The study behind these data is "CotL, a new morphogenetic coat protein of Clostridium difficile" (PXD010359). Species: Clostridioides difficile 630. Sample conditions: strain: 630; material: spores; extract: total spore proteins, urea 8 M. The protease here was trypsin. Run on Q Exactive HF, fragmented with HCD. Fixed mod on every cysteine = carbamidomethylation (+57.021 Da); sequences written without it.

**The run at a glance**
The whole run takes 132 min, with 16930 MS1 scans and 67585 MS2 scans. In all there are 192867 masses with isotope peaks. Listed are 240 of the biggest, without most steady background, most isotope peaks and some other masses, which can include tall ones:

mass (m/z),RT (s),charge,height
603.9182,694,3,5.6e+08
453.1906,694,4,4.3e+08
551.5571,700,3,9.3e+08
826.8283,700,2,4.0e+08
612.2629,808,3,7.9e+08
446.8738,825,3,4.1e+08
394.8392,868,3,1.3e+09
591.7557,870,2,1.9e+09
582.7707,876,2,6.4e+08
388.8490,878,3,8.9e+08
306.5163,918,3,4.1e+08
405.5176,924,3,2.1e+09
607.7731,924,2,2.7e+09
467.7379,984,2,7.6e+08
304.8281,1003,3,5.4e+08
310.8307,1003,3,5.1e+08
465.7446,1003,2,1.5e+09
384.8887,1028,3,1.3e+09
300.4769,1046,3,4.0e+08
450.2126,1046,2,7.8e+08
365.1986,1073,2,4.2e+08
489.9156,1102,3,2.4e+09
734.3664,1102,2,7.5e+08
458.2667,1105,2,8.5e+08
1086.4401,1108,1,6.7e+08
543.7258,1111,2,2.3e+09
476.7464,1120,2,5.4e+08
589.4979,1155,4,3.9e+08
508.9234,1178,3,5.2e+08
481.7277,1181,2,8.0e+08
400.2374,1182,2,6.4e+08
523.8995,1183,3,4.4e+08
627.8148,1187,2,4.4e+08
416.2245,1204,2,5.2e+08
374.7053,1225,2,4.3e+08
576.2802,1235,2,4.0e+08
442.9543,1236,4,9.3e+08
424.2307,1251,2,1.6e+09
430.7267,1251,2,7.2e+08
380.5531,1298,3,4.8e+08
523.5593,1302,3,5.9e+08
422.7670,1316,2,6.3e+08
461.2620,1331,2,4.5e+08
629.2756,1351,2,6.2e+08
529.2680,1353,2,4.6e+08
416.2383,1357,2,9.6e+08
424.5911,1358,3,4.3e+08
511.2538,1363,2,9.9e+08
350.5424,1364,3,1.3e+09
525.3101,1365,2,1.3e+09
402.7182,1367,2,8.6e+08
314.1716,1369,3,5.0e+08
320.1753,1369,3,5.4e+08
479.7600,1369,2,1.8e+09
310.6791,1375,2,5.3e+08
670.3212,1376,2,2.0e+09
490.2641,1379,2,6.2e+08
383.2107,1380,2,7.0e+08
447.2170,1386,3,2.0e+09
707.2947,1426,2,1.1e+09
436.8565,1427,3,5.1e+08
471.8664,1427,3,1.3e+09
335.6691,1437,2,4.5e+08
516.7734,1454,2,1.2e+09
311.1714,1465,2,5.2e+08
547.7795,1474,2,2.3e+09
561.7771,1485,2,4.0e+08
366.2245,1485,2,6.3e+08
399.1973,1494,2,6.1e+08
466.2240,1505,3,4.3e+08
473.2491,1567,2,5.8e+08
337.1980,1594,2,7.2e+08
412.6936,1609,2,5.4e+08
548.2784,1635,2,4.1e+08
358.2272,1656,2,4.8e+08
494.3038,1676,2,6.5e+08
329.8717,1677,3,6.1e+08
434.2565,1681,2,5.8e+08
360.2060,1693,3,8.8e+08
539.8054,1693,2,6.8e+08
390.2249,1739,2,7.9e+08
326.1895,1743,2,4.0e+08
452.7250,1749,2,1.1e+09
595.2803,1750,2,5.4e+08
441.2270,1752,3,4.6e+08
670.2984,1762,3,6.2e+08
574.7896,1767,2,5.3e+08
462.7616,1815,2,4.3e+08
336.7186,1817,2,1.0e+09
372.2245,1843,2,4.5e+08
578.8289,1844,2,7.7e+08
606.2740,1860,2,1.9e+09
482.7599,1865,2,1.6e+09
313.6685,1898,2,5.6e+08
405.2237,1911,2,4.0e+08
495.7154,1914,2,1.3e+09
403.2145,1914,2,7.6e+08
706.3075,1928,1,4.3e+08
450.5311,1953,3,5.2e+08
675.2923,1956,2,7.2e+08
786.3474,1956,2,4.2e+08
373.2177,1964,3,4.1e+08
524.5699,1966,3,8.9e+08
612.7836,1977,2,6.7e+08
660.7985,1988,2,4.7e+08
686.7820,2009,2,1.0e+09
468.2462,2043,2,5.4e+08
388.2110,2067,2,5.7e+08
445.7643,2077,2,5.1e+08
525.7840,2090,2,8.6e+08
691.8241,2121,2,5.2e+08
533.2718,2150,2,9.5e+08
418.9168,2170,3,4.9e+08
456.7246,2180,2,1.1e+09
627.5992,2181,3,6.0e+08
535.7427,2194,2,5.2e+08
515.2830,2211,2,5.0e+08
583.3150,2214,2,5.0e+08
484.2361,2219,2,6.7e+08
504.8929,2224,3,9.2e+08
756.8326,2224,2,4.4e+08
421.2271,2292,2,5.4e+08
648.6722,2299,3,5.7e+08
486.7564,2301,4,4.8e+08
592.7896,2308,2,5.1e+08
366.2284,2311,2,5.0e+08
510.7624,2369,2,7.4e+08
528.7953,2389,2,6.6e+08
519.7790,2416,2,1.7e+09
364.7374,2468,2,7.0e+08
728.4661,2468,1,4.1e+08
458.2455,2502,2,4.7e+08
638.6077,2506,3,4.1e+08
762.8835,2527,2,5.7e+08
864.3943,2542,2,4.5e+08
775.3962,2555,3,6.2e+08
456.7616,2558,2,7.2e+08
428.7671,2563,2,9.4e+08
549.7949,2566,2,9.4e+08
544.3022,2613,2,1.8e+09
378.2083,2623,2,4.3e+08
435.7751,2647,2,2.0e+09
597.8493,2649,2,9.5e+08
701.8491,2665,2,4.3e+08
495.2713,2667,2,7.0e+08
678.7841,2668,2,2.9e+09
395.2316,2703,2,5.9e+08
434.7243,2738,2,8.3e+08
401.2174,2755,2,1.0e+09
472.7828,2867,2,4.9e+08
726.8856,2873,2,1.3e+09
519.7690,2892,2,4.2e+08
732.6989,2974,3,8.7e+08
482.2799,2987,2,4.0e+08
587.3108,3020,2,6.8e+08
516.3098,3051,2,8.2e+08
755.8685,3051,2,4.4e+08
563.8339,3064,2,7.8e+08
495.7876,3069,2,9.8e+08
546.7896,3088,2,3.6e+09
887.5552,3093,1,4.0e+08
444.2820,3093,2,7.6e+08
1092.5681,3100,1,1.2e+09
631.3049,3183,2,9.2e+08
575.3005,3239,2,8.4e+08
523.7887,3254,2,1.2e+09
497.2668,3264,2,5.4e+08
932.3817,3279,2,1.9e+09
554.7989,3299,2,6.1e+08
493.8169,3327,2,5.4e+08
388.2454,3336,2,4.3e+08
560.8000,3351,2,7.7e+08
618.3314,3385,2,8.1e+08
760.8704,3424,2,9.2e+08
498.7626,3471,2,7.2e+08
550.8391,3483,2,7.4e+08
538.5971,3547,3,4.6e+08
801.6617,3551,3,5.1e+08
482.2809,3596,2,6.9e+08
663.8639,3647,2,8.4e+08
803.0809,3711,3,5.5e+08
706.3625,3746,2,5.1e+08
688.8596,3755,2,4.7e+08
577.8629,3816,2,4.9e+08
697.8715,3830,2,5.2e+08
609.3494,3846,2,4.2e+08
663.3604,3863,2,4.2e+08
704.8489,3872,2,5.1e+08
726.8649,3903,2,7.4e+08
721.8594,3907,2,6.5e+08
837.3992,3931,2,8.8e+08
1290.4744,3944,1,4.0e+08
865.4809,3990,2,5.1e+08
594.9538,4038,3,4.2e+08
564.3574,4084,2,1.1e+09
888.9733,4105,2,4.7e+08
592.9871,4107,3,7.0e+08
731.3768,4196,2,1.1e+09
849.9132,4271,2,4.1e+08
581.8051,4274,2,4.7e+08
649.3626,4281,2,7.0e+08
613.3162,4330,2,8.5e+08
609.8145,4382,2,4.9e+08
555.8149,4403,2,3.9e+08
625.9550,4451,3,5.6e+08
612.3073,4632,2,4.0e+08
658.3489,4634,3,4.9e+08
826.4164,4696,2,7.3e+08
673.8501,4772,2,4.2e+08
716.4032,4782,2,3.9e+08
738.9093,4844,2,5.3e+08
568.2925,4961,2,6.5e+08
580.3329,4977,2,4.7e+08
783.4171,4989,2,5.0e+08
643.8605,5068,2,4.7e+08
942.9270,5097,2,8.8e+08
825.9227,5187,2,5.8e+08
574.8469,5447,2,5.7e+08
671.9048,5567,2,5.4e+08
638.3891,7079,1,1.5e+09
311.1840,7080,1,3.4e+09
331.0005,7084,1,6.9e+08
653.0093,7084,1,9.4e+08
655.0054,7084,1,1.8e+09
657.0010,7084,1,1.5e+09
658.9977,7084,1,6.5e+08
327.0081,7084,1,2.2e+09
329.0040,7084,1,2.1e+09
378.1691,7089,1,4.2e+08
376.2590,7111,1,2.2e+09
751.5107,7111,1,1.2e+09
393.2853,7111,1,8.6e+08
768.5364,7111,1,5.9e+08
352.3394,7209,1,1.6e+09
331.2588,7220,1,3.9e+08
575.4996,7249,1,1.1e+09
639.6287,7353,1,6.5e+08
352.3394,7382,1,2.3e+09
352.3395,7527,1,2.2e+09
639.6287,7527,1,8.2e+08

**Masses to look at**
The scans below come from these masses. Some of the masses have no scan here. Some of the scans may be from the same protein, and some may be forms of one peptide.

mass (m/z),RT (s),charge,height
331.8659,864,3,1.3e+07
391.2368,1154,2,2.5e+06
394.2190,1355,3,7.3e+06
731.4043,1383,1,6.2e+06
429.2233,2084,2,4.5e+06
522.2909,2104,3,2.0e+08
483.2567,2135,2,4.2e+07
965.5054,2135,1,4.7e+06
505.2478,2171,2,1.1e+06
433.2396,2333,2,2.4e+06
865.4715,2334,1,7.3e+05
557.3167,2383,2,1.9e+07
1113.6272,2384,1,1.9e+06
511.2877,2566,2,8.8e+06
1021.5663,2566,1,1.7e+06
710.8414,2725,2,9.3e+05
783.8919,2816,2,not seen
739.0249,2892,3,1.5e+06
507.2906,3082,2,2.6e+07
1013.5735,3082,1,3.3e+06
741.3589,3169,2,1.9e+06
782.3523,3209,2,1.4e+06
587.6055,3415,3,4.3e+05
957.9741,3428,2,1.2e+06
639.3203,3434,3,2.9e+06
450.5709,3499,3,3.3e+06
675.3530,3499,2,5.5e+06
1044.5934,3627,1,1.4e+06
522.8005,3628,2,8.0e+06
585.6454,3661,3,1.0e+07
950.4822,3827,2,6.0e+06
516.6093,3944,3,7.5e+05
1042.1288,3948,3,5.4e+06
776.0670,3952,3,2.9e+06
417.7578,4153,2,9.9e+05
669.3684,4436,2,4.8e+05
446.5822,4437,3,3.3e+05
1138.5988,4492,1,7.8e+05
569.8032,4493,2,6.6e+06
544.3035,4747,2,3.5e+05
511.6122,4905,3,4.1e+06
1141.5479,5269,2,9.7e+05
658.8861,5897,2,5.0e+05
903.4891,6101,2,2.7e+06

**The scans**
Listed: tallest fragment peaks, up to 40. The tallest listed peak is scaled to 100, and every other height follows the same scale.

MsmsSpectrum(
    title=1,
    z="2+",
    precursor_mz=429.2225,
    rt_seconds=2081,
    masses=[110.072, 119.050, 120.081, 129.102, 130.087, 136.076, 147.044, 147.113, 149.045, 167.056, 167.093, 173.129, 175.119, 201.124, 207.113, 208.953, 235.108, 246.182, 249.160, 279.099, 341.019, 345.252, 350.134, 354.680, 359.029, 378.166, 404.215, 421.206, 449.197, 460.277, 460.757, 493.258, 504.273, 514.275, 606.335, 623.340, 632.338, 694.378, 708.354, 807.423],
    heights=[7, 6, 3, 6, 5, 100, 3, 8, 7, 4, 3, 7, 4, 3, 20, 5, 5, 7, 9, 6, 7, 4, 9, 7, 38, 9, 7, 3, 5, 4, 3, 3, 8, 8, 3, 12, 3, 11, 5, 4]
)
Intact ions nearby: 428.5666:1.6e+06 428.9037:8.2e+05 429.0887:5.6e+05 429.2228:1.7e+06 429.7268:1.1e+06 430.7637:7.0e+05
Peaks accounted for:
147.113,y1
246.182,y2
345.252,y3
460.277,y4
623.340,y5
694.378,y6
235.108,b2
129.102,y1-18
130.087,y1-17
207.113,a2
279.099,internal YD
350.134,internal AYD
378.166,internal YDV
136.076,immonium Y
ID: YAYDVVK
Assignment confidence: 99%
Close rivals: -

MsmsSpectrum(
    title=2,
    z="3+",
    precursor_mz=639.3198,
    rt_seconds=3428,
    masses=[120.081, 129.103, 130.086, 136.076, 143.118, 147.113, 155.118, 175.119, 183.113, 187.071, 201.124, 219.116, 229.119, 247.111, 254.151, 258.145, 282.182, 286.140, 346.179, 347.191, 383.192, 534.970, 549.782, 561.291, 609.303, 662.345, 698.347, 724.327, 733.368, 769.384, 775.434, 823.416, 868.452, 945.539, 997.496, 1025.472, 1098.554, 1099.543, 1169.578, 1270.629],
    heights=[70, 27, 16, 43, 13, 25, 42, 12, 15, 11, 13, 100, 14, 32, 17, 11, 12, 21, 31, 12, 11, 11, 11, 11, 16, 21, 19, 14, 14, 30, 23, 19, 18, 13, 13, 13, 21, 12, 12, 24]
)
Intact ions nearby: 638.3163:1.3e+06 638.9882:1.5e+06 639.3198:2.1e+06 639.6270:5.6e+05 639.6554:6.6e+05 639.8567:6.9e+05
Peaks accounted for:
147.113,y1
347.191,y3
561.291,y5
698.347,y6
769.384,y7
868.452,y8
997.496,y9
1169.578,y11
1270.629,y12
247.111,b2
346.179,b3
129.103,y1-18
130.086,y1-17
258.145,y2-18
183.113,b2-64
282.182,b3-64
219.116,a2
187.071,internal EG
201.124,internal VE-28
229.119,internal VE
286.140,internal VEG
ID: M(ox)VVEGITATEVAHDVAEK isolated at M+1
Assignment confidence: 99%
Close rivals: -

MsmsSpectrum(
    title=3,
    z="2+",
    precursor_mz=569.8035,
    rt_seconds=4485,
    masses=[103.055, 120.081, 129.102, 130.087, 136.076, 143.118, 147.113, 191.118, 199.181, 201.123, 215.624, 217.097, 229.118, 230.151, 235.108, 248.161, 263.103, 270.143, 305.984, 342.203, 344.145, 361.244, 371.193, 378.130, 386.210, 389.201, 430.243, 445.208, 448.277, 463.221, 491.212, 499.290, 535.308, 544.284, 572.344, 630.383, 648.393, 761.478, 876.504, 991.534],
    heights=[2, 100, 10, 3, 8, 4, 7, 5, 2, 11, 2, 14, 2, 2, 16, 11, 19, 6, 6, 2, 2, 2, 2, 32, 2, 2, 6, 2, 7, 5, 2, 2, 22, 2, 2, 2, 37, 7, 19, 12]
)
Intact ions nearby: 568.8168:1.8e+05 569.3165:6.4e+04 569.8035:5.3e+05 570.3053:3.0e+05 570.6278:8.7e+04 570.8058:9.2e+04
Peaks accounted for:
147.113,y1
248.161,y2
361.244,y3
448.277,y4
535.308,y5
648.393,y6
761.478,y7
876.504,y8
991.534,y9
263.103,b2
378.130,b3
491.212,b4
129.102,y1-18
130.087,y1-17
230.151,y2-18
630.383,y6-18
430.243,y8-17^2
235.108,a2
463.221,a4
201.123,internal IS
229.118,internal DI
342.203,internal DII
344.145,internal DDI
389.201,internal SSLT
120.081,immonium F
ID: FDDIISSLTK
Assignment confidence: 99%
Close rivals: -

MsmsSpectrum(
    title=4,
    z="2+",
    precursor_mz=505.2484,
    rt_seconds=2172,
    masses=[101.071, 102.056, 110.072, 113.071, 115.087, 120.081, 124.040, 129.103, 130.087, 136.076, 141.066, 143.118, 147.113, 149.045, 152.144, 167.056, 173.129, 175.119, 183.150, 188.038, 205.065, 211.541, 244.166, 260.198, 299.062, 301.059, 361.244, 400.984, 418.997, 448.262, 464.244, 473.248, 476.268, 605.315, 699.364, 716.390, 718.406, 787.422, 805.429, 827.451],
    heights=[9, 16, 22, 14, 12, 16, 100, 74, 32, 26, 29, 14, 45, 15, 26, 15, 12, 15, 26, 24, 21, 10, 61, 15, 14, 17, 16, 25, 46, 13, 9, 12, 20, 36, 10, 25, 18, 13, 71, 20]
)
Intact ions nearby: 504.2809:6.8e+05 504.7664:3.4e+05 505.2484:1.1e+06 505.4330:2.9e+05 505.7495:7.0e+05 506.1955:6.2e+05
Peaks accounted for:
147.113,y1
260.198,y2
361.244,y3
476.268,y4
605.315,y5
718.406,y6
805.429,y7
205.065,b2
129.103,y1-18
130.087,y1-17
787.422,y7-18
141.066,b2-64
473.248,prec-64^2
102.056,immonium E
ID: GM(ox)SLEDTLK
Assignment confidence: 99%
Close rivals: -

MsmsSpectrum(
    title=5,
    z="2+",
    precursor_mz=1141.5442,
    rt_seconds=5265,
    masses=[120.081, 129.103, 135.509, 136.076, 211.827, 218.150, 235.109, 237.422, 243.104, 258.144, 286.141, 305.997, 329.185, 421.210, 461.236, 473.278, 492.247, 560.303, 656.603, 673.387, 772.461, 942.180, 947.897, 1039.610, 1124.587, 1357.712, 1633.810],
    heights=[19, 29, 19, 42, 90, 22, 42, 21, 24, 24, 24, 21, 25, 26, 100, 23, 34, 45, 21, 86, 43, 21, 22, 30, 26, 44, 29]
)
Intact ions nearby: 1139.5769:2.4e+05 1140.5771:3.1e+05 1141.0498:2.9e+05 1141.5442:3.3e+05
Peaks accounted for:
218.150,y2
461.236,y4
560.303,y5
673.387,y6
772.461,y7
1039.610,y10
1357.712,y13
286.141,b3
129.103,y1-18
329.185,y3-18
258.144,a3
235.109,internal YA
136.076,immonium Y
ID: N(deam)GIYAESGMGCTGPIVLVNEAK isolated at M+1
Assignment confidence: 90%
Close rivals: -

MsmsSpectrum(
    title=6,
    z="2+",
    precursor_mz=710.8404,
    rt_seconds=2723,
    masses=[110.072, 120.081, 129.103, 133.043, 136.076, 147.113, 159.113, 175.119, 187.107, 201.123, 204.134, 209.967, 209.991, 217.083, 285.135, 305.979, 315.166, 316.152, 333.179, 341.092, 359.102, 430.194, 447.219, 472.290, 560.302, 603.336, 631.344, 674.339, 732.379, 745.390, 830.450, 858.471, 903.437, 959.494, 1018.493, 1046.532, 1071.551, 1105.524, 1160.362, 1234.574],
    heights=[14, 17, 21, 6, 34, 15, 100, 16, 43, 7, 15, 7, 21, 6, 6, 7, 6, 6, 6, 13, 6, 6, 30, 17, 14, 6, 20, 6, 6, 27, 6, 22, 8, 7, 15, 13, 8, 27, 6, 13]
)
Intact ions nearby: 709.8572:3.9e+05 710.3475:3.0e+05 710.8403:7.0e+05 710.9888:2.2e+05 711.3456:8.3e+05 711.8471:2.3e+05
Peaks accounted for:
147.113,y1
204.134,y2
333.179,y3
447.219,y4
560.302,y5
631.344,y6
745.390,y7
858.471,y8
1018.493,y9
1105.524,y10
1234.574,y11
187.107,b2
316.152,b3
129.103,y1-18
315.166,y3-18
430.194,y4-17
159.113,a2
217.083,internal ES
133.043,immonium C(cam)
ID: SVESCLNAINEGK
Assignment confidence: 99%
Close rivals: -

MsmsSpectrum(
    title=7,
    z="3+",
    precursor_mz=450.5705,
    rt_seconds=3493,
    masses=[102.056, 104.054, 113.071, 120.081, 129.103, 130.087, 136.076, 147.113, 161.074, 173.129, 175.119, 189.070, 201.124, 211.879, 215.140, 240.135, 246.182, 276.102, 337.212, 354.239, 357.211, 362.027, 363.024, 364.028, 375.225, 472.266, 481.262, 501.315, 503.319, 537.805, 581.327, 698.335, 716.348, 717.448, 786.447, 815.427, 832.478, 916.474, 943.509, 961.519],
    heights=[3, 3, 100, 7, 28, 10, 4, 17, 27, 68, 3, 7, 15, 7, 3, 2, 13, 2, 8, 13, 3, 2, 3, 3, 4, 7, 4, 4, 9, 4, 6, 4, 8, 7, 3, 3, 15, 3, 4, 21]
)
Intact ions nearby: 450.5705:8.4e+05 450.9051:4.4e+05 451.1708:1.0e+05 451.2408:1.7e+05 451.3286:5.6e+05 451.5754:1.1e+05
Peaks accounted for:
147.113,y1
246.182,y2
375.225,y3
503.319,y4
717.448,y6
832.478,y7
961.519,y8
481.262,y8^2
537.805,y9^2
581.327,y10^2
189.070,b2
276.102,b3
129.103,y1-18
130.087,y1-17
357.211,y3-18
943.509,y8-18
161.074,a2
102.056,immonium E
104.054,immonium M
ID: GMSLEDTLKEVK
Assignment confidence: 99%
Close rivals: -

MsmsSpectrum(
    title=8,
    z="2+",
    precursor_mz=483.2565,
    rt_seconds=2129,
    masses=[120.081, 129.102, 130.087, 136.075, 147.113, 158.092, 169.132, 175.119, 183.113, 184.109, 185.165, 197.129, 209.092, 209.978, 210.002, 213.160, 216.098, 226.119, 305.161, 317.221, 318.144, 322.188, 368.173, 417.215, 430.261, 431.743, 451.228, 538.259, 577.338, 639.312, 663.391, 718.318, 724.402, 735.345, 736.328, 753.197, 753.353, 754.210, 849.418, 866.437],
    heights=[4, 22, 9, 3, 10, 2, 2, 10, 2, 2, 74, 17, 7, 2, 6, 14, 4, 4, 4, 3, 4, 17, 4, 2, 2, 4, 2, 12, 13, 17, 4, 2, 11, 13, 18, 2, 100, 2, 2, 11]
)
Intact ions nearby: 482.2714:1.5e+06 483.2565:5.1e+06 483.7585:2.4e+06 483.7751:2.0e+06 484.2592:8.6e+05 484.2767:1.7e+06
Peaks accounted for:
175.119,y1
322.188,y2
451.228,y3
538.259,y4
639.312,y5
753.353,y6
866.437,y7
213.160,b2
158.092,y1-17
305.161,y2-17
735.345,y6-18
736.328,y6-17
368.173,y6-18^2
849.418,y7-17
185.165,a2
216.098,internal NT
120.081,immonium F
ID: VINTSEFR
Assignment confidence: 99%
Close rivals: -

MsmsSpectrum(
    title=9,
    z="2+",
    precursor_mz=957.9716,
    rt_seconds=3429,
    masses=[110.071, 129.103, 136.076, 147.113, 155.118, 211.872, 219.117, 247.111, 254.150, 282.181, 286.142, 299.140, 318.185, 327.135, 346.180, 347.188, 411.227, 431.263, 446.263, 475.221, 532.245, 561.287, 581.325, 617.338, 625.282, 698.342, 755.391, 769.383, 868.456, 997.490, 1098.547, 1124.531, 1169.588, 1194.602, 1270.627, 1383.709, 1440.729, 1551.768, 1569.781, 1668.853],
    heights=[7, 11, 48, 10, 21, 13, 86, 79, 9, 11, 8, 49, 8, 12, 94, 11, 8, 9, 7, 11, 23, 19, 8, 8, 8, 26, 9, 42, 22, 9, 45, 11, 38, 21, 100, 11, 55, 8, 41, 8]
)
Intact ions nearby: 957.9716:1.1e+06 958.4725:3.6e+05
Peaks accounted for:
147.113,y1
347.188,y3
446.263,y4
561.287,y5
698.342,y6
769.383,y7
868.456,y8
997.490,y9
1098.547,y10
1169.588,y11
1270.627,y12
1383.709,y13
1440.729,y14
1569.781,y15
1668.853,y16
247.111,b2
346.180,b3
475.221,b4
532.245,b5
129.103,y1-18
1551.768,y15-18
282.181,b3-64
411.227,b4-64
581.325,b6-64
219.117,a2
318.185,a3
286.142,internal VEG
110.071,immonium H
ID: M(ox)VVEGITATEVAHDVAEK
Assignment confidence: 90%
Close rivals: -

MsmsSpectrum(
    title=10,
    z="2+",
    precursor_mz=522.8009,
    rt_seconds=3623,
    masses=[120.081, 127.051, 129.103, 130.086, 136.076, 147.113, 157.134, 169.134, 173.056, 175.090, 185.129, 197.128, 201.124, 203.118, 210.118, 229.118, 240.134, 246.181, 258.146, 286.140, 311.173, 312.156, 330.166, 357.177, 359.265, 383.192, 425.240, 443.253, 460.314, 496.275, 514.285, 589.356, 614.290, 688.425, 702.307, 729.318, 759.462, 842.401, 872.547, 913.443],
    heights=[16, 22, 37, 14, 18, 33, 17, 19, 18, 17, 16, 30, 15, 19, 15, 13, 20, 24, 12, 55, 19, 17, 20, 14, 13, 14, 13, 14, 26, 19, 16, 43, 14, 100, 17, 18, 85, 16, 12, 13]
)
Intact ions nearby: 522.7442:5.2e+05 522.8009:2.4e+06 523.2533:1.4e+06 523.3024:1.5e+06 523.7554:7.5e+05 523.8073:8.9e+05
Peaks accounted for:
147.113,y1
246.181,y2
359.265,y3
460.314,y4
589.356,y5
688.425,y6
759.462,y7
872.547,y8
173.056,b2
286.140,b3
357.177,b4
129.103,y1-18
130.086,y1-17
258.146,a3
514.285,prec-17^2
157.134,internal LA-28
185.129,internal LA
201.124,internal DL-28
229.118,internal DL
312.156,internal VET-18
330.166,internal VET
443.253,internal VETL
ID: GDLAVETLVK
Assignment confidence: 99%
Close rivals: -

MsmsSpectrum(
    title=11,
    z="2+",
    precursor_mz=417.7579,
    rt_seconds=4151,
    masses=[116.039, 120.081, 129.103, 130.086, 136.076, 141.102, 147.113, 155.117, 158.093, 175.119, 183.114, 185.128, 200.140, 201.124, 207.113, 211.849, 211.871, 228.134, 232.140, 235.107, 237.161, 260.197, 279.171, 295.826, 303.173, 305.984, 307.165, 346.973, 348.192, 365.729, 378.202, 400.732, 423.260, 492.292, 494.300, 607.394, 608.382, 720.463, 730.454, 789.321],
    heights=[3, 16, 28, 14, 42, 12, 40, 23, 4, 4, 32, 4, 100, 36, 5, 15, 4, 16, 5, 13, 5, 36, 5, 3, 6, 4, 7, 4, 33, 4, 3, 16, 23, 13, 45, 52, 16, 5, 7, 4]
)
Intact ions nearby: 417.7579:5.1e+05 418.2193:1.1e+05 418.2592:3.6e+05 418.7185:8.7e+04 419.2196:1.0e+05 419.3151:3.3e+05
Peaks accounted for:
147.113,y1
260.197,y2
423.260,y3
494.300,y4
720.463,y6
228.134,b2
129.103,y1-18
130.086,y1-17
200.140,a2
185.128,internal LA
207.113,internal AY-28
235.107,internal AY
348.192,internal LAY
136.076,immonium Y
ID: NLLAYLK
Assignment confidence: 99%
Close rivals: -

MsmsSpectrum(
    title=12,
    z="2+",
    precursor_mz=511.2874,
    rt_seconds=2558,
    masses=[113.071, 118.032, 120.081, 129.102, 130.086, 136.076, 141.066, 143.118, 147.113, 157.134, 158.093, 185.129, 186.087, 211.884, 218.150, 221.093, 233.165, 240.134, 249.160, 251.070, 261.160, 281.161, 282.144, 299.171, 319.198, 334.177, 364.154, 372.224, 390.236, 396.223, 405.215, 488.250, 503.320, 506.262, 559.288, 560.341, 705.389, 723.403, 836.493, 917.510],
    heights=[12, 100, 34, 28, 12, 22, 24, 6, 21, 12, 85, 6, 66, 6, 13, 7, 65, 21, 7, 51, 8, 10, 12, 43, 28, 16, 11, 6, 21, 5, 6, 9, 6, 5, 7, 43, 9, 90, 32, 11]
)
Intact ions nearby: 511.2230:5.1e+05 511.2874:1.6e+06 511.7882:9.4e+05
Peaks accounted for:
147.113,y1
218.150,y2
319.198,y3
390.236,y4
503.320,y5
560.341,y6
723.403,y7
836.493,y8
186.087,b2
299.171,b3
129.102,y1-18
130.086,y1-17
372.224,y4-18
705.389,y7-18
281.161,b3-18
282.144,b3-17
158.093,a2
157.134,internal AI-28
185.129,internal AI
221.093,internal YG
334.177,internal IYG
405.215,internal AIYG
136.076,immonium Y
ID: NAIYGIATAK
Assignment confidence: 99%
Close rivals: -

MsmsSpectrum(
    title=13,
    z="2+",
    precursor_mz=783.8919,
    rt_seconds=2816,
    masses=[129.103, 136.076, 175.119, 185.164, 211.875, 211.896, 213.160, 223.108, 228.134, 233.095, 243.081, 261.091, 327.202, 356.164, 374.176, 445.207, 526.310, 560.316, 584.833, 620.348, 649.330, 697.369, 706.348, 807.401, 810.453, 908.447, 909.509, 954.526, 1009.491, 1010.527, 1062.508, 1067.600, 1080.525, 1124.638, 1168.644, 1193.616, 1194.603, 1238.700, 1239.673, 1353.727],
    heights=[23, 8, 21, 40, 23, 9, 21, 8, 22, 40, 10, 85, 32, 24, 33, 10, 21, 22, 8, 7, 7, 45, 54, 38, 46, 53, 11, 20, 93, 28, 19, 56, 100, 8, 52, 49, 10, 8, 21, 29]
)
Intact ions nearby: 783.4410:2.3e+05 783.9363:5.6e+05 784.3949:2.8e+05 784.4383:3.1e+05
Peaks accounted for:
175.119,y1
649.330,y6
706.348,y7
807.401,y8
908.447,y9
1009.491,y10
1080.525,y11
1193.616,y12
261.091,b2
374.176,b3
1062.508,y11-18
243.081,b2-18
356.164,b3-18
233.095,a2
ID: EMILATTTGTSATNR
Assignment confidence: 99%
Close rivals: -

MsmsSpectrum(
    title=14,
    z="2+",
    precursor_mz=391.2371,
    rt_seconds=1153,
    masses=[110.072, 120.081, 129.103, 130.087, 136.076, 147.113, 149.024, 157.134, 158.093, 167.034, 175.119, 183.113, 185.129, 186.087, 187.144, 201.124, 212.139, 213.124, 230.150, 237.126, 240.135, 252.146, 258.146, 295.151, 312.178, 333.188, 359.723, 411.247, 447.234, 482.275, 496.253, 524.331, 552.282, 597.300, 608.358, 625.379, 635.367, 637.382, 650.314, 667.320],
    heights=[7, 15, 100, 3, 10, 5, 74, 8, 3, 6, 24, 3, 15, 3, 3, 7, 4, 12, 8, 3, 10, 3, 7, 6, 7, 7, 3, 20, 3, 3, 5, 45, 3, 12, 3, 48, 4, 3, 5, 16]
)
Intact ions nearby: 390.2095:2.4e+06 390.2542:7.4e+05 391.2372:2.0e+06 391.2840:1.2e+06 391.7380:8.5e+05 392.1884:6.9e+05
Peaks accounted for: none made
ID: unidentified

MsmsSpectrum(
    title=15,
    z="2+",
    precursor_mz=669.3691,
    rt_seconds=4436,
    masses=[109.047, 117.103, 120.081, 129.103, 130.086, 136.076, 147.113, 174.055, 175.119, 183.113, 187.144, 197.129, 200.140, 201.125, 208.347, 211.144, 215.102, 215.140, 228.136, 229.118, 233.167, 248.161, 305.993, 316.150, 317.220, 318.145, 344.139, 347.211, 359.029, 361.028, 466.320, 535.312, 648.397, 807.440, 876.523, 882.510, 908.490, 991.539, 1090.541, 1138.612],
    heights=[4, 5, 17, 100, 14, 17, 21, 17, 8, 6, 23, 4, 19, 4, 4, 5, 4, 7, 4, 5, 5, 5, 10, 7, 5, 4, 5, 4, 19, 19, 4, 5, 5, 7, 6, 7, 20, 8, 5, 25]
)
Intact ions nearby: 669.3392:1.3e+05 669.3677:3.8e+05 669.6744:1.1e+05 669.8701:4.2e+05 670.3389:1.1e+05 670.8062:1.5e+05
Against scan 3, this peptide measures about 199.13 Da heavier. Shared peaks include that scan's y1, y2, y5, y6, y8 and y9.
Peaks accounted for:
147.113,y1
248.161,y2
535.312,y5
648.397,y6
876.523,y8
991.539,y9
1138.612,y10
200.140,b2
347.211,b3
129.103,y1-18
130.086,y1-17
183.113,b2-17
120.081,immonium F
ID: AKFDDIISSLTK
Assignment confidence: 95%
Close rivals: -

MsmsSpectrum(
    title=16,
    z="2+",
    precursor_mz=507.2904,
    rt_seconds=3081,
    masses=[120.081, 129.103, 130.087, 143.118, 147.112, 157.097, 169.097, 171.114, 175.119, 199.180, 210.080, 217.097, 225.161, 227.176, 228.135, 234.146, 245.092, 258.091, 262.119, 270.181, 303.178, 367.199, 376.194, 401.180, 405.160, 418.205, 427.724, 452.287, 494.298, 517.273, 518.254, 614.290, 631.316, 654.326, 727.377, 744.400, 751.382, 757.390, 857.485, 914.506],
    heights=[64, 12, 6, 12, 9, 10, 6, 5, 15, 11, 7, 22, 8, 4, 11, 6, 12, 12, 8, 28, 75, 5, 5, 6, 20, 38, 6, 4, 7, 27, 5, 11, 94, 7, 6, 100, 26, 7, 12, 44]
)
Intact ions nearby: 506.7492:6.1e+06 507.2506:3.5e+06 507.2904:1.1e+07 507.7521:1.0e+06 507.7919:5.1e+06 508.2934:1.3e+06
Peaks accounted for:
175.119,y1
303.178,y3
418.205,y4
517.273,y5
631.316,y6
744.400,y7
857.485,y8
914.506,y9
157.097,b2
270.181,b3
401.180,y4-17
614.290,y6-17
727.377,y7-17
129.103,a2
143.118,internal GI-28
171.114,internal GI
199.180,internal IL-28
227.176,internal IL
228.135,internal LN
ID: VGILNVDGAR
Assignment confidence: 99%
Close rivals: -

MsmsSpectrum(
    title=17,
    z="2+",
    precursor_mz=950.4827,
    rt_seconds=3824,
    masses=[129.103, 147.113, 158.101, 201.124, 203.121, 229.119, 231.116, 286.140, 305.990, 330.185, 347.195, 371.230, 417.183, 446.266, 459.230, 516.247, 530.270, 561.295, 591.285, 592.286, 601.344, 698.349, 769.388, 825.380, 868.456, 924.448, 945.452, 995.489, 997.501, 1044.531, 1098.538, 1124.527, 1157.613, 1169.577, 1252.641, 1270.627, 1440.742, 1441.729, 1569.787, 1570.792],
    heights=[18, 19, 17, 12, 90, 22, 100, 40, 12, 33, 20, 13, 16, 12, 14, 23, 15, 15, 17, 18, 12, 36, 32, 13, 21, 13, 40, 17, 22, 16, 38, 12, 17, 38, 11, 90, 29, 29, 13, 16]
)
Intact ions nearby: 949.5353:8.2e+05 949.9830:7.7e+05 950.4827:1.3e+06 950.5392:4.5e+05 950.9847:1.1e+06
Peaks accounted for:
147.113,y1
347.195,y3
446.266,y4
561.295,y5
698.349,y6
769.388,y7
868.456,y8
997.501,y9
1098.538,y10
1169.577,y11
1270.627,y12
1440.742,y14
1569.787,y15
231.116,b2
330.185,b3
459.230,b4
516.247,b5
129.103,y1-18
1252.641,y12-18
203.121,a2
201.124,internal VE-28
229.119,internal VE
286.140,internal VEG
1570.792,y15 13C
ID: MVVEGITATEVAHDVAEK isolated at M+1
Assignment confidence: 99%
Close rivals: -

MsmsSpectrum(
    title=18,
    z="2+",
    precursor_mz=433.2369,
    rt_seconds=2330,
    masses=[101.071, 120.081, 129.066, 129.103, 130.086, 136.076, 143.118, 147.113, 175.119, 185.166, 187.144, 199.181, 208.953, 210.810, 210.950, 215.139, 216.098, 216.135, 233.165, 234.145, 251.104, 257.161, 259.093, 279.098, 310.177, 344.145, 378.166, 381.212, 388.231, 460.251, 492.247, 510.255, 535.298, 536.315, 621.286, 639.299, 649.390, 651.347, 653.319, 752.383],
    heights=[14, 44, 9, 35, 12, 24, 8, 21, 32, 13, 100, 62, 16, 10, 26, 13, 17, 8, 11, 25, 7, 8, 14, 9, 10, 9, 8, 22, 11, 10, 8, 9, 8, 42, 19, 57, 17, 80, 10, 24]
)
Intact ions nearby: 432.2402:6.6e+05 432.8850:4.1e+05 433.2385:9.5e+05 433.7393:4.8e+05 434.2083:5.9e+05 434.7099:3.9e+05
Peaks accounted for:
147.113,y1
234.145,y2
381.212,y3
510.255,y4
639.299,y5
752.383,y6
129.103,y1-18
130.086,y1-17
216.135,y2-18
492.247,y4-18
621.286,y5-18
199.181,a2
120.081,immonium F
ID: LIEEFSK
Assignment confidence: 98%
Close rivals: -

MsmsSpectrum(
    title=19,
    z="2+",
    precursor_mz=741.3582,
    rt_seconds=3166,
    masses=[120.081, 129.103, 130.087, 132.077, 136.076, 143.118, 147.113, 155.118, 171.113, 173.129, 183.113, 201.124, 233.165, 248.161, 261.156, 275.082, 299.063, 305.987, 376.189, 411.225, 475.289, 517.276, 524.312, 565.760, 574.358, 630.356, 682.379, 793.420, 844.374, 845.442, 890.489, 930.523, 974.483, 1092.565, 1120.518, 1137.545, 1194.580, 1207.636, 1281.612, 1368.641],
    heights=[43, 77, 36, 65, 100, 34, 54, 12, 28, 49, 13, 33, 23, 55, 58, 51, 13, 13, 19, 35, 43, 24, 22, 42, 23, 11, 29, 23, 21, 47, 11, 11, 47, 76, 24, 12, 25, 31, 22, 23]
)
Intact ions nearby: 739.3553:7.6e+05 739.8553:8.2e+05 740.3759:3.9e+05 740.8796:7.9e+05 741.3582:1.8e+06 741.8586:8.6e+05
Peaks accounted for:
147.113,y1
248.161,y2
411.225,y3
524.312,y4
682.379,y6
845.442,y7
974.483,y8
1137.545,y9
1194.580,y10
1281.612,y11
1368.641,y12
201.124,b2
129.103,y1-18
130.087,y1-17
1120.518,y9-17
183.113,b2-18
173.129,a2
136.076,immonium Y
ID: LSSGYEYSALYTK
Assignment confidence: 99%
Close rivals: -

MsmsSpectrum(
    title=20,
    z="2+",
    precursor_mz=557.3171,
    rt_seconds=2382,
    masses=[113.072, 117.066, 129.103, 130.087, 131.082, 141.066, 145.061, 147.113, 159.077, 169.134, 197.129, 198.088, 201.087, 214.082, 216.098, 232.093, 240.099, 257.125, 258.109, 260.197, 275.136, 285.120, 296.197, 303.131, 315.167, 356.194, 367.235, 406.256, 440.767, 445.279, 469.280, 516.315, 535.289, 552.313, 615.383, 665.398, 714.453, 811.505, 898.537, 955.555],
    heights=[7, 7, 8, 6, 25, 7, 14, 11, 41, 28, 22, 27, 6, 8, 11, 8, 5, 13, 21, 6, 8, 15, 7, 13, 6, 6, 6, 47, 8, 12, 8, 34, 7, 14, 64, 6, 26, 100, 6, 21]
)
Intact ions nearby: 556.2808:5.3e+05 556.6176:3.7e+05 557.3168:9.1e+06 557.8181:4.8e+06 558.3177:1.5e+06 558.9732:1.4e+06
Peaks accounted for:
147.113,y1
260.197,y2
445.279,y4
516.315,y5
615.383,y6
714.453,y7
811.505,y8
406.256,y8^2
898.537,y9
955.555,y10
159.077,b2
216.098,b3
303.131,b4
129.103,y1-18
130.087,y1-17
440.767,y9-18^2
469.280,y10-18^2
141.066,b2-18
198.088,b3-18
285.120,b4-18
131.082,a2
275.136,a4
117.066,internal SG-28
145.061,internal SG
169.134,internal PV-28
197.129,internal PV
214.082,internal SGS-18
232.093,internal SGS
257.125,internal ANA
296.197,internal PVV
356.194,internal VANA
367.235,internal PVVA
552.313,internal PVVANA
ID: ASGSPVVANALK
Assignment confidence: 99%
Close rivals: -

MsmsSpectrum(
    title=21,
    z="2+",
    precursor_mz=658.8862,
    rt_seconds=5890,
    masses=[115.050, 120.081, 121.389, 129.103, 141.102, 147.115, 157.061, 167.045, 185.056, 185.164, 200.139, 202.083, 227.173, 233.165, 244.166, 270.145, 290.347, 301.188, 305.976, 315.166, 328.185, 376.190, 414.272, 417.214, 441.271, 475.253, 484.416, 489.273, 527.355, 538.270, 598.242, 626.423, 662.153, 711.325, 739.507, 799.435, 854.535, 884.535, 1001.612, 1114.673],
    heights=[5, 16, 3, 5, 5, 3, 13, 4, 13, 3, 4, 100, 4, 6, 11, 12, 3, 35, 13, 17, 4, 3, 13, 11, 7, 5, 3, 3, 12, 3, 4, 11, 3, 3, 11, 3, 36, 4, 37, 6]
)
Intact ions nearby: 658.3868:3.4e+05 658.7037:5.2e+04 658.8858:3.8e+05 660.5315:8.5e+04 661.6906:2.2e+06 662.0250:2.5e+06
Peaks accounted for:
147.115,y1
244.166,y2
301.188,y3
414.272,y4
527.355,y5
626.423,y6
739.507,y7
854.535,y8
1001.612,y9
202.083,b2
315.166,b3
129.103,y1-18
185.056,b2-17
227.173,internal LI
328.185,internal DIV
376.190,internal LFD
441.271,internal DIVL
475.253,internal FDIV
489.273,internal LFDI
120.081,immonium F
ID: SNLFDIVLIGPK isolated at M+1
Assignment confidence: 99%
Close rivals: -

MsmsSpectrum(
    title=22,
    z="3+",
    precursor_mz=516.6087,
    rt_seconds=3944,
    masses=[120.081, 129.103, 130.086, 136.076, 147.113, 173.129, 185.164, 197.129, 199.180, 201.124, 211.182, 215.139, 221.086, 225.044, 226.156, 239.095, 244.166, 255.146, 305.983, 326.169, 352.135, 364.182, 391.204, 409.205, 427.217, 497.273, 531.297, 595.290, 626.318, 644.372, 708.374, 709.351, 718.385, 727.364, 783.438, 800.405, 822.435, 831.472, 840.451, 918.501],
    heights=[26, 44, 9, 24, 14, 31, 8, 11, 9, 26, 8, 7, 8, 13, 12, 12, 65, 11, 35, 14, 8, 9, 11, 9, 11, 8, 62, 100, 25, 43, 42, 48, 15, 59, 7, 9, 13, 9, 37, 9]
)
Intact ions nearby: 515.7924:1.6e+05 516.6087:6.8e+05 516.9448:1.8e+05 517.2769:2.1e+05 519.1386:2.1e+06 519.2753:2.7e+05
Peaks accounted for:
147.113,y1
244.166,y2
391.204,y3
595.290,y5
708.374,y6
497.273,b5
626.318,b6
727.364,b7
364.182,b7^2
840.451,b8
129.103,y1-18
130.086,y1-17
226.156,y2-18
531.297,y5-64
709.351,b7-18
822.435,b8-18
197.129,internal PV
215.139,internal TL
326.169,internal PVE
352.135,internal GFM(ox)
427.217,internal PVET
120.081,immonium F
ID: DGKPVETLIGFM(ox)PK
Assignment confidence: 99%
Close rivals: -

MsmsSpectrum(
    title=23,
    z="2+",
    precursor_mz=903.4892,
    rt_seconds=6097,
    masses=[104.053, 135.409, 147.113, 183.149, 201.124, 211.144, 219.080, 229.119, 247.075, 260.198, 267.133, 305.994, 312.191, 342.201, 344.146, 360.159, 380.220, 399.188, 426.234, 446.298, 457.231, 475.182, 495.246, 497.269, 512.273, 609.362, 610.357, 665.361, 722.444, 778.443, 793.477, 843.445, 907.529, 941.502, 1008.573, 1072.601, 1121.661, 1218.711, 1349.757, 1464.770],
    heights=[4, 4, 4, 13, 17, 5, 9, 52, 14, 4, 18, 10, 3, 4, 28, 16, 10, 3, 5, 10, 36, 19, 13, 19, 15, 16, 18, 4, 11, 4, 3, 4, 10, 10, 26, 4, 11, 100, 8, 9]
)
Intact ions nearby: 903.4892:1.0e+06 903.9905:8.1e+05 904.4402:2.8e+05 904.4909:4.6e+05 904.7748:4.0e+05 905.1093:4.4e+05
Peaks accounted for:
147.113,y1
260.198,y2
446.298,y4
609.362,y5
722.444,y6
793.477,y7
907.529,y8
1008.573,y9
1121.661,y10
1218.711,y11
1349.757,y12
1464.770,y13
229.119,b2
342.201,b3
457.231,b4
201.124,a2
183.149,internal PI-28
211.144,internal PI
219.080,internal DM-28
247.075,internal DM
312.191,internal PIT
344.146,internal DID
360.159,internal IDM
426.234,internal PITN
610.357,internal PITNAI
104.053,immonium M
ID: LDIDMPITNAIYSVIK
Assignment confidence: 99%
Close rivals: -

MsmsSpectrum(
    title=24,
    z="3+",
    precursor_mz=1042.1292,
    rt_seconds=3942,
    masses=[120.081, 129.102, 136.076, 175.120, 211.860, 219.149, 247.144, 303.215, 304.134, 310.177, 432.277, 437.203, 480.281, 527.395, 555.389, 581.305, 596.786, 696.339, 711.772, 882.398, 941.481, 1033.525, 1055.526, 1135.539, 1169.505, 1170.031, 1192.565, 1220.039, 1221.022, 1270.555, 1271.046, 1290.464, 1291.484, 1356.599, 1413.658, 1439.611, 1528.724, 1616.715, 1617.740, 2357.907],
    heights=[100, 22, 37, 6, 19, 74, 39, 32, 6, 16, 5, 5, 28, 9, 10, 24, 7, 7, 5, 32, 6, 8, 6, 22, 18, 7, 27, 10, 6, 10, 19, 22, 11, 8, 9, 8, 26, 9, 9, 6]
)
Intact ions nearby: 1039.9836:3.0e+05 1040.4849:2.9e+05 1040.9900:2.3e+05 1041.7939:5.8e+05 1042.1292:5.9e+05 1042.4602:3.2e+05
Peaks accounted for:
303.215,y2
581.305,y4
696.339,y5
882.398,y7
1135.539,y10
1192.565,y11
596.786,y11^2
1616.715,y15
1169.505,y22^2
1220.039,y23^2
1270.555,y24^2
247.144,b2
129.102,y1-18
219.149,a2
120.081,immonium F
136.076,immonium Y
1271.046,y24^2 13C
ID: VFSSYTTGGDYEAQ(deam)GFGYGPGVGEDYDRK isolated at M+1
Assignment confidence: 75%
Close rivals: VFSSYTTGGDYEAQGFGYGPGVGEDYDRK isolated at M+2 (15%)

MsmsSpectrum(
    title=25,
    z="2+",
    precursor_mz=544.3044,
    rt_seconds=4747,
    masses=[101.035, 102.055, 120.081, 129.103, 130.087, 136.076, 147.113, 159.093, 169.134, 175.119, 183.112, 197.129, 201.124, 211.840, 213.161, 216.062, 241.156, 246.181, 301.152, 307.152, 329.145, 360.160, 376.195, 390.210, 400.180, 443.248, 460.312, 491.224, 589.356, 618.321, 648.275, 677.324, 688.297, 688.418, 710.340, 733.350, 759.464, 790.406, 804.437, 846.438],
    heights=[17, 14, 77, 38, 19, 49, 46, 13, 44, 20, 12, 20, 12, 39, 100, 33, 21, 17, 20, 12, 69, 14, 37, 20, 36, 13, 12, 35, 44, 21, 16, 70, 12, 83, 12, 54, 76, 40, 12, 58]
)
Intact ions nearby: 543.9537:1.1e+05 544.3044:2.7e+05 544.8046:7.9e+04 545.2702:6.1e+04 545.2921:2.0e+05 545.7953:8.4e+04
Relative to scan 10, this peptide measures about 43.01 Da heavier. Recurring here: that scan's y1, y2, y4, y5, y6 and y7. Shifted by that mass: that scan's b2 to 216.062, b3 to 329.145, b4 to 400.180.
Peaks accounted for:
147.113,y1
246.181,y2
460.312,y4
589.356,y5
688.418,y6
759.464,y7
101.035,b1
216.062,b2
329.145,b3
400.180,b4
129.103,y1-18
130.087,y1-17
301.152,a3
443.248,internal VETL
102.055,immonium E
ID: (carb)-GDLAVETLVK
Assignment confidence: 90%
Close rivals: -

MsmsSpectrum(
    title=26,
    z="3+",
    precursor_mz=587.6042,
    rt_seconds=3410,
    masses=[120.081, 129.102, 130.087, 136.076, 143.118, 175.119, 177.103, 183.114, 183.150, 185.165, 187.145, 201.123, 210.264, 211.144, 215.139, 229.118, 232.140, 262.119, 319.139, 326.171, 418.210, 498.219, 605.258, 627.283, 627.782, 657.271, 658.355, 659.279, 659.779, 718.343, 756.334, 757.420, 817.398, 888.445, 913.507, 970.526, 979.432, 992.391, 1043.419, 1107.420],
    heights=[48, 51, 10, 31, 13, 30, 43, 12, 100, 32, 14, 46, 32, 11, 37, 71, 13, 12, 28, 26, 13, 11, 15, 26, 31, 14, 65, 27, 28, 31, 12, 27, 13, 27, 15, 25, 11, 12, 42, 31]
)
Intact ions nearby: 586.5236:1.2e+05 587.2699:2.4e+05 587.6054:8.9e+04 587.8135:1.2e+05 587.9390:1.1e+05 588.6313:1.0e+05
Peaks accounted for: none made
ID: none found

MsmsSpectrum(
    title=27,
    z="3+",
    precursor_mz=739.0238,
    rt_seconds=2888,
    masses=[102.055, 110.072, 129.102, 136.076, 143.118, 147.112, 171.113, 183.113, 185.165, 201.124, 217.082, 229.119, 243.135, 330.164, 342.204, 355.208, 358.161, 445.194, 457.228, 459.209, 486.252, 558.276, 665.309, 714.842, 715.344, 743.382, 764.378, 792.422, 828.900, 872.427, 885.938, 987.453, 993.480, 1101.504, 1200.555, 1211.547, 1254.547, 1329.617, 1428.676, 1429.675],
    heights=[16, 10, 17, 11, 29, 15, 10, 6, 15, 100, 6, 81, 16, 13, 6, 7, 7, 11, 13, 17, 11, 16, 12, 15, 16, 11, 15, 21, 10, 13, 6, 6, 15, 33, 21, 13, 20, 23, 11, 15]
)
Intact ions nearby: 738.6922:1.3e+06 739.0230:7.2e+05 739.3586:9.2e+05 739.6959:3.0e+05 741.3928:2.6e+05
Peaks accounted for:
147.112,y1
355.208,y3
486.252,y4
743.382,y6
872.427,y7
987.453,y8
1101.504,y9
1200.555,y10
1329.617,y11
665.309,y11^2
1428.676,y12
714.842,y12^2
764.378,y13^2
828.900,y14^2
993.480,y17^2
229.119,b2
330.164,b3
445.194,b4
558.276,b5
129.102,y1-18
201.124,a2
217.082,internal TD
243.135,internal LE
342.204,internal LEV
358.161,internal DLE
457.228,internal DLEV
459.209,internal ETDL
102.055,immonium E
110.072,immonium H
715.344,y12^2 13C
1429.675,y12 13C
ID: VETDLEVVEVNDEKEMHAK isolated at M+1
Assignment confidence: 99%
Close rivals: -

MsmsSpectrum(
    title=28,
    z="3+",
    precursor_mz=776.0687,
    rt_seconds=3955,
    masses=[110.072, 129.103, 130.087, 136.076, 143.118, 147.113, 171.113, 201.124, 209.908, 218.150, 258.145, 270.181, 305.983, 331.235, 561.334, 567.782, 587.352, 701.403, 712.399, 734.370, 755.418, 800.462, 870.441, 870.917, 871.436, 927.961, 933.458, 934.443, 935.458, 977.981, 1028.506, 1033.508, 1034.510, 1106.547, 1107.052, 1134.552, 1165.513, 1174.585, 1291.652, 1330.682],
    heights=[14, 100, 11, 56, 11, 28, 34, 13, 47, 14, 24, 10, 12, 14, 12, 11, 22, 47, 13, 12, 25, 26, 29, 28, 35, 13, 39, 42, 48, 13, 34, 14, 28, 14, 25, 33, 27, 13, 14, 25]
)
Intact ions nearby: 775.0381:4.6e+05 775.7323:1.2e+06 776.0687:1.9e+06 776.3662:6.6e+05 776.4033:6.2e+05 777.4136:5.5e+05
Peaks accounted for:
147.113,y1
218.150,y2
331.235,y3
587.352,y6
701.403,y7
800.462,y8
1174.585,y11
1330.682,y13
734.370,y14^2
870.917,y17^2
977.981,y19^2
1028.506,y20^2
1106.547,y22^2
171.113,b2
270.181,b3
129.103,y1-18
130.087,y1-17
201.124,y2-17
1034.510,b11-18
143.118,a2
258.145,internal GVT
110.072,immonium H
1107.052,y22^2 13C
ID: IGVTTLGSEHGVENMVNGAQLAK isolated at M+1
Assignment confidence: 99%
Close rivals: -

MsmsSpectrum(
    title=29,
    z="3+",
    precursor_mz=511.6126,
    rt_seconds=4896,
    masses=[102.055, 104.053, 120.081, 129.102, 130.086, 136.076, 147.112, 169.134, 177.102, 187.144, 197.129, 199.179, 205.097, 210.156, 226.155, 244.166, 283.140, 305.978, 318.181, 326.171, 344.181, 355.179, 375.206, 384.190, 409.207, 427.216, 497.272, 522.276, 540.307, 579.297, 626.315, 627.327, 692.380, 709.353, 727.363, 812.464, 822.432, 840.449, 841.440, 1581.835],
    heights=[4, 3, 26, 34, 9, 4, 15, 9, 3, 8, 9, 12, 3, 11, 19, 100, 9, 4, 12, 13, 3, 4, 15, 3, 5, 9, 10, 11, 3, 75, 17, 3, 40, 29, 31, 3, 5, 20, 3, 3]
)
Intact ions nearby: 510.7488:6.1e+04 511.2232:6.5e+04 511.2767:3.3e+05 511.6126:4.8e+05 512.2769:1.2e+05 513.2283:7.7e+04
Peaks accounted for:
147.112,y1
244.166,y2
375.206,y3
522.276,y4
579.297,y5
692.380,y6
497.272,b5
626.315,b6
727.363,b7
840.449,b8
129.102,y1-18
130.086,y1-17
226.155,y2-18
283.140,b3-18
709.353,b7-18
355.179,b7-18^2
822.432,b8-18
169.134,internal PV-28
177.102,internal GF-28
197.129,internal PV
205.097,internal GF
318.181,internal IGF
326.171,internal PVE
344.181,internal ETL
427.216,internal PVET
540.307,internal PVETL
102.055,immonium E
104.053,immonium M
120.081,immonium F
ID: DGKPVETLIGFMPK isolated at M+1
Assignment confidence: 99%
Close rivals: -

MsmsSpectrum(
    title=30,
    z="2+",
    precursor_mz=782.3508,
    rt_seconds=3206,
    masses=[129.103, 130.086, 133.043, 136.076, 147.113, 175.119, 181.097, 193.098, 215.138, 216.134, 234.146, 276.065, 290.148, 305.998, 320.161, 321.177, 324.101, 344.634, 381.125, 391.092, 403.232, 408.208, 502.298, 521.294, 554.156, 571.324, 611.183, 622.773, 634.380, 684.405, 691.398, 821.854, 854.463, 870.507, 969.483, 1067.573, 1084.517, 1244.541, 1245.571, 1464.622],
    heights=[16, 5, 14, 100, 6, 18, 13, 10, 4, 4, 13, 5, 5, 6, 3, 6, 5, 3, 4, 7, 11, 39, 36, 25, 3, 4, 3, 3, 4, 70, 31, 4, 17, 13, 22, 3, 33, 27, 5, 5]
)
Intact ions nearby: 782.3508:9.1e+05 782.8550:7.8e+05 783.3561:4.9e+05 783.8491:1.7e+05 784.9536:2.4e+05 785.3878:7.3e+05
Peaks accounted for:
147.113,y1
234.146,y2
321.177,y3
408.208,y4
521.294,y5
634.380,y6
691.398,y7
854.463,y8
969.483,y9
1084.517,y10
1244.541,y11
622.773,y11^2
1464.622,y13
320.161,b3
130.086,y1-17
216.134,y2-18
129.103,a2
276.065,internal CD
324.101,internal YC
381.125,internal GYC
391.092,internal CDD
554.156,internal YCDD
133.043,immonium C(cam)
136.076,immonium Y
ID: VGYCDDYGIISSSK
Assignment confidence: 99%
Close rivals: -

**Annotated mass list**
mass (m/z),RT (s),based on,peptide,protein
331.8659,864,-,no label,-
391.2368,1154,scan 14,no label,-
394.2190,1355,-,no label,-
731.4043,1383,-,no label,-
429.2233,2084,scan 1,YAYDVVK,grdD
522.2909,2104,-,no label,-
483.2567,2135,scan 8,VINTSEFR,trxA
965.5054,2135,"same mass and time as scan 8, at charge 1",VINTSEFR,trxA
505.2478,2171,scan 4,GM(ox)SLEDTLK,gpsA
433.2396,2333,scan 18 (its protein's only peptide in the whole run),LIEEFSK,recR (rests on one peptide)
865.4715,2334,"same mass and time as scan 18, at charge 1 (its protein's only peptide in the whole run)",LIEEFSK,recR (rests on one peptide)
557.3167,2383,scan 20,ASGSPVVANALK,grdD
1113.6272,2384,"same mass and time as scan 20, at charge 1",ASGSPVVANALK,grdD
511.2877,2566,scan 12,NAIYGIATAK,grdD
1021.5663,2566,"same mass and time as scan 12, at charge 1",NAIYGIATAK,grdD
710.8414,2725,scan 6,SVESCLNAINEGK,Signaling protein (Q18BZ5)
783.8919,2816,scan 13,EMILATTTGTSATNR,grdD
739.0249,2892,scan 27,VETDLEVVEVNDEKEMHAK isolated at M+1,grdD
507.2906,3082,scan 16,VGILNVDGAR,grdD
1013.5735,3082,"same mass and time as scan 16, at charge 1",VGILNVDGAR,grdD
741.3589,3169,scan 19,LSSGYEYSALYTK,Signaling protein (Q18BZ5)
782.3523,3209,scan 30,VGYCDDYGIISSSK,Signaling protein (Q18BZ5)
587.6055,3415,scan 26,no label,-
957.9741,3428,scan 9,M(ox)VVEGITATEVAHDVAEK,gpsA
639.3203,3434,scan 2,M(ox)VVEGITATEVAHDVAEK isolated at M+1,gpsA
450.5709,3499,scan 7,GMSLEDTLKEVK,gpsA
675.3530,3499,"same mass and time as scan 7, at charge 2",GMSLEDTLKEVK,gpsA
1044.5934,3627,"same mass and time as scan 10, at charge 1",GDLAVETLVK,grdD
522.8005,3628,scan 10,GDLAVETLVK,grdD
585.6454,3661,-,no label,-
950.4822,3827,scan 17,MVVEGITATEVAHDVAEK isolated at M+1,gpsA
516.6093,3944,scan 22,DGKPVETLIGFM(ox)PK,trxA
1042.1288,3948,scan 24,VFSSYTTGGDYEAQ(deam)GFGYGPGVGEDYDRK isolated at M+1 (uncertain),grdD
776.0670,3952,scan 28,IGVTTLGSEHGVENMVNGAQLAK isolated at M+1,grdD
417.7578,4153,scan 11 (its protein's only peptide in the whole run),NLLAYLK,rpsO (rests on one peptide)
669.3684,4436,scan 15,AKFDDIISSLTK,grdD
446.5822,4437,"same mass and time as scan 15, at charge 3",AKFDDIISSLTK,grdD
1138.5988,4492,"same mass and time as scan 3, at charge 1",FDDIISSLTK,grdD
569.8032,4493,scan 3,FDDIISSLTK,grdD
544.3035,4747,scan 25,(carb)-GDLAVETLVK,grdD
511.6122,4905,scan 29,DGKPVETLIGFMPK isolated at M+1,trxA
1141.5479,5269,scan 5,N(deam)GIYAESGMGCTGPIVLVNEAK isolated at M+1,grdD
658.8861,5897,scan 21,SNLFDIVLIGPK isolated at M+1,grdD
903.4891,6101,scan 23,LDIDMPITNAIYSVIK,gpsA

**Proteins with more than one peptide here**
- Scans 1, 3, 5, 10, 12, 13, 15, 16, 20, 21, 24, 25, 27 and 28: 13 peptides of Glycine reductase complex component C subunit alpha (Protein PC alpha) (grdD, Q185M1). These scans cover residues 28-81, 119-133, 140-149, 158-167, 223-251, 258-276, 293-304 and 344-375 of its 381 residues.
- Scans 2, 4, 7, 9, 17 and 23: 4 peptides of Glycerol-3-phosphate dehydrogenase [NAD(P)+] (gpsA, Q182W5). These scans cover residues 268-313 of its 343 residues.
- Scans 6, 19 and 30: 3 peptides of Signaling protein (CD630_14760, Q18BZ5). These scans cover residues 40-53, 116-128 and 409-421 of its 965 residues.
- Scans 8, 22 and 29: 2 peptides of Thioredoxin (trxA, Q186P6). These scans cover residues 4-11 and 81-94 of its 105 residues.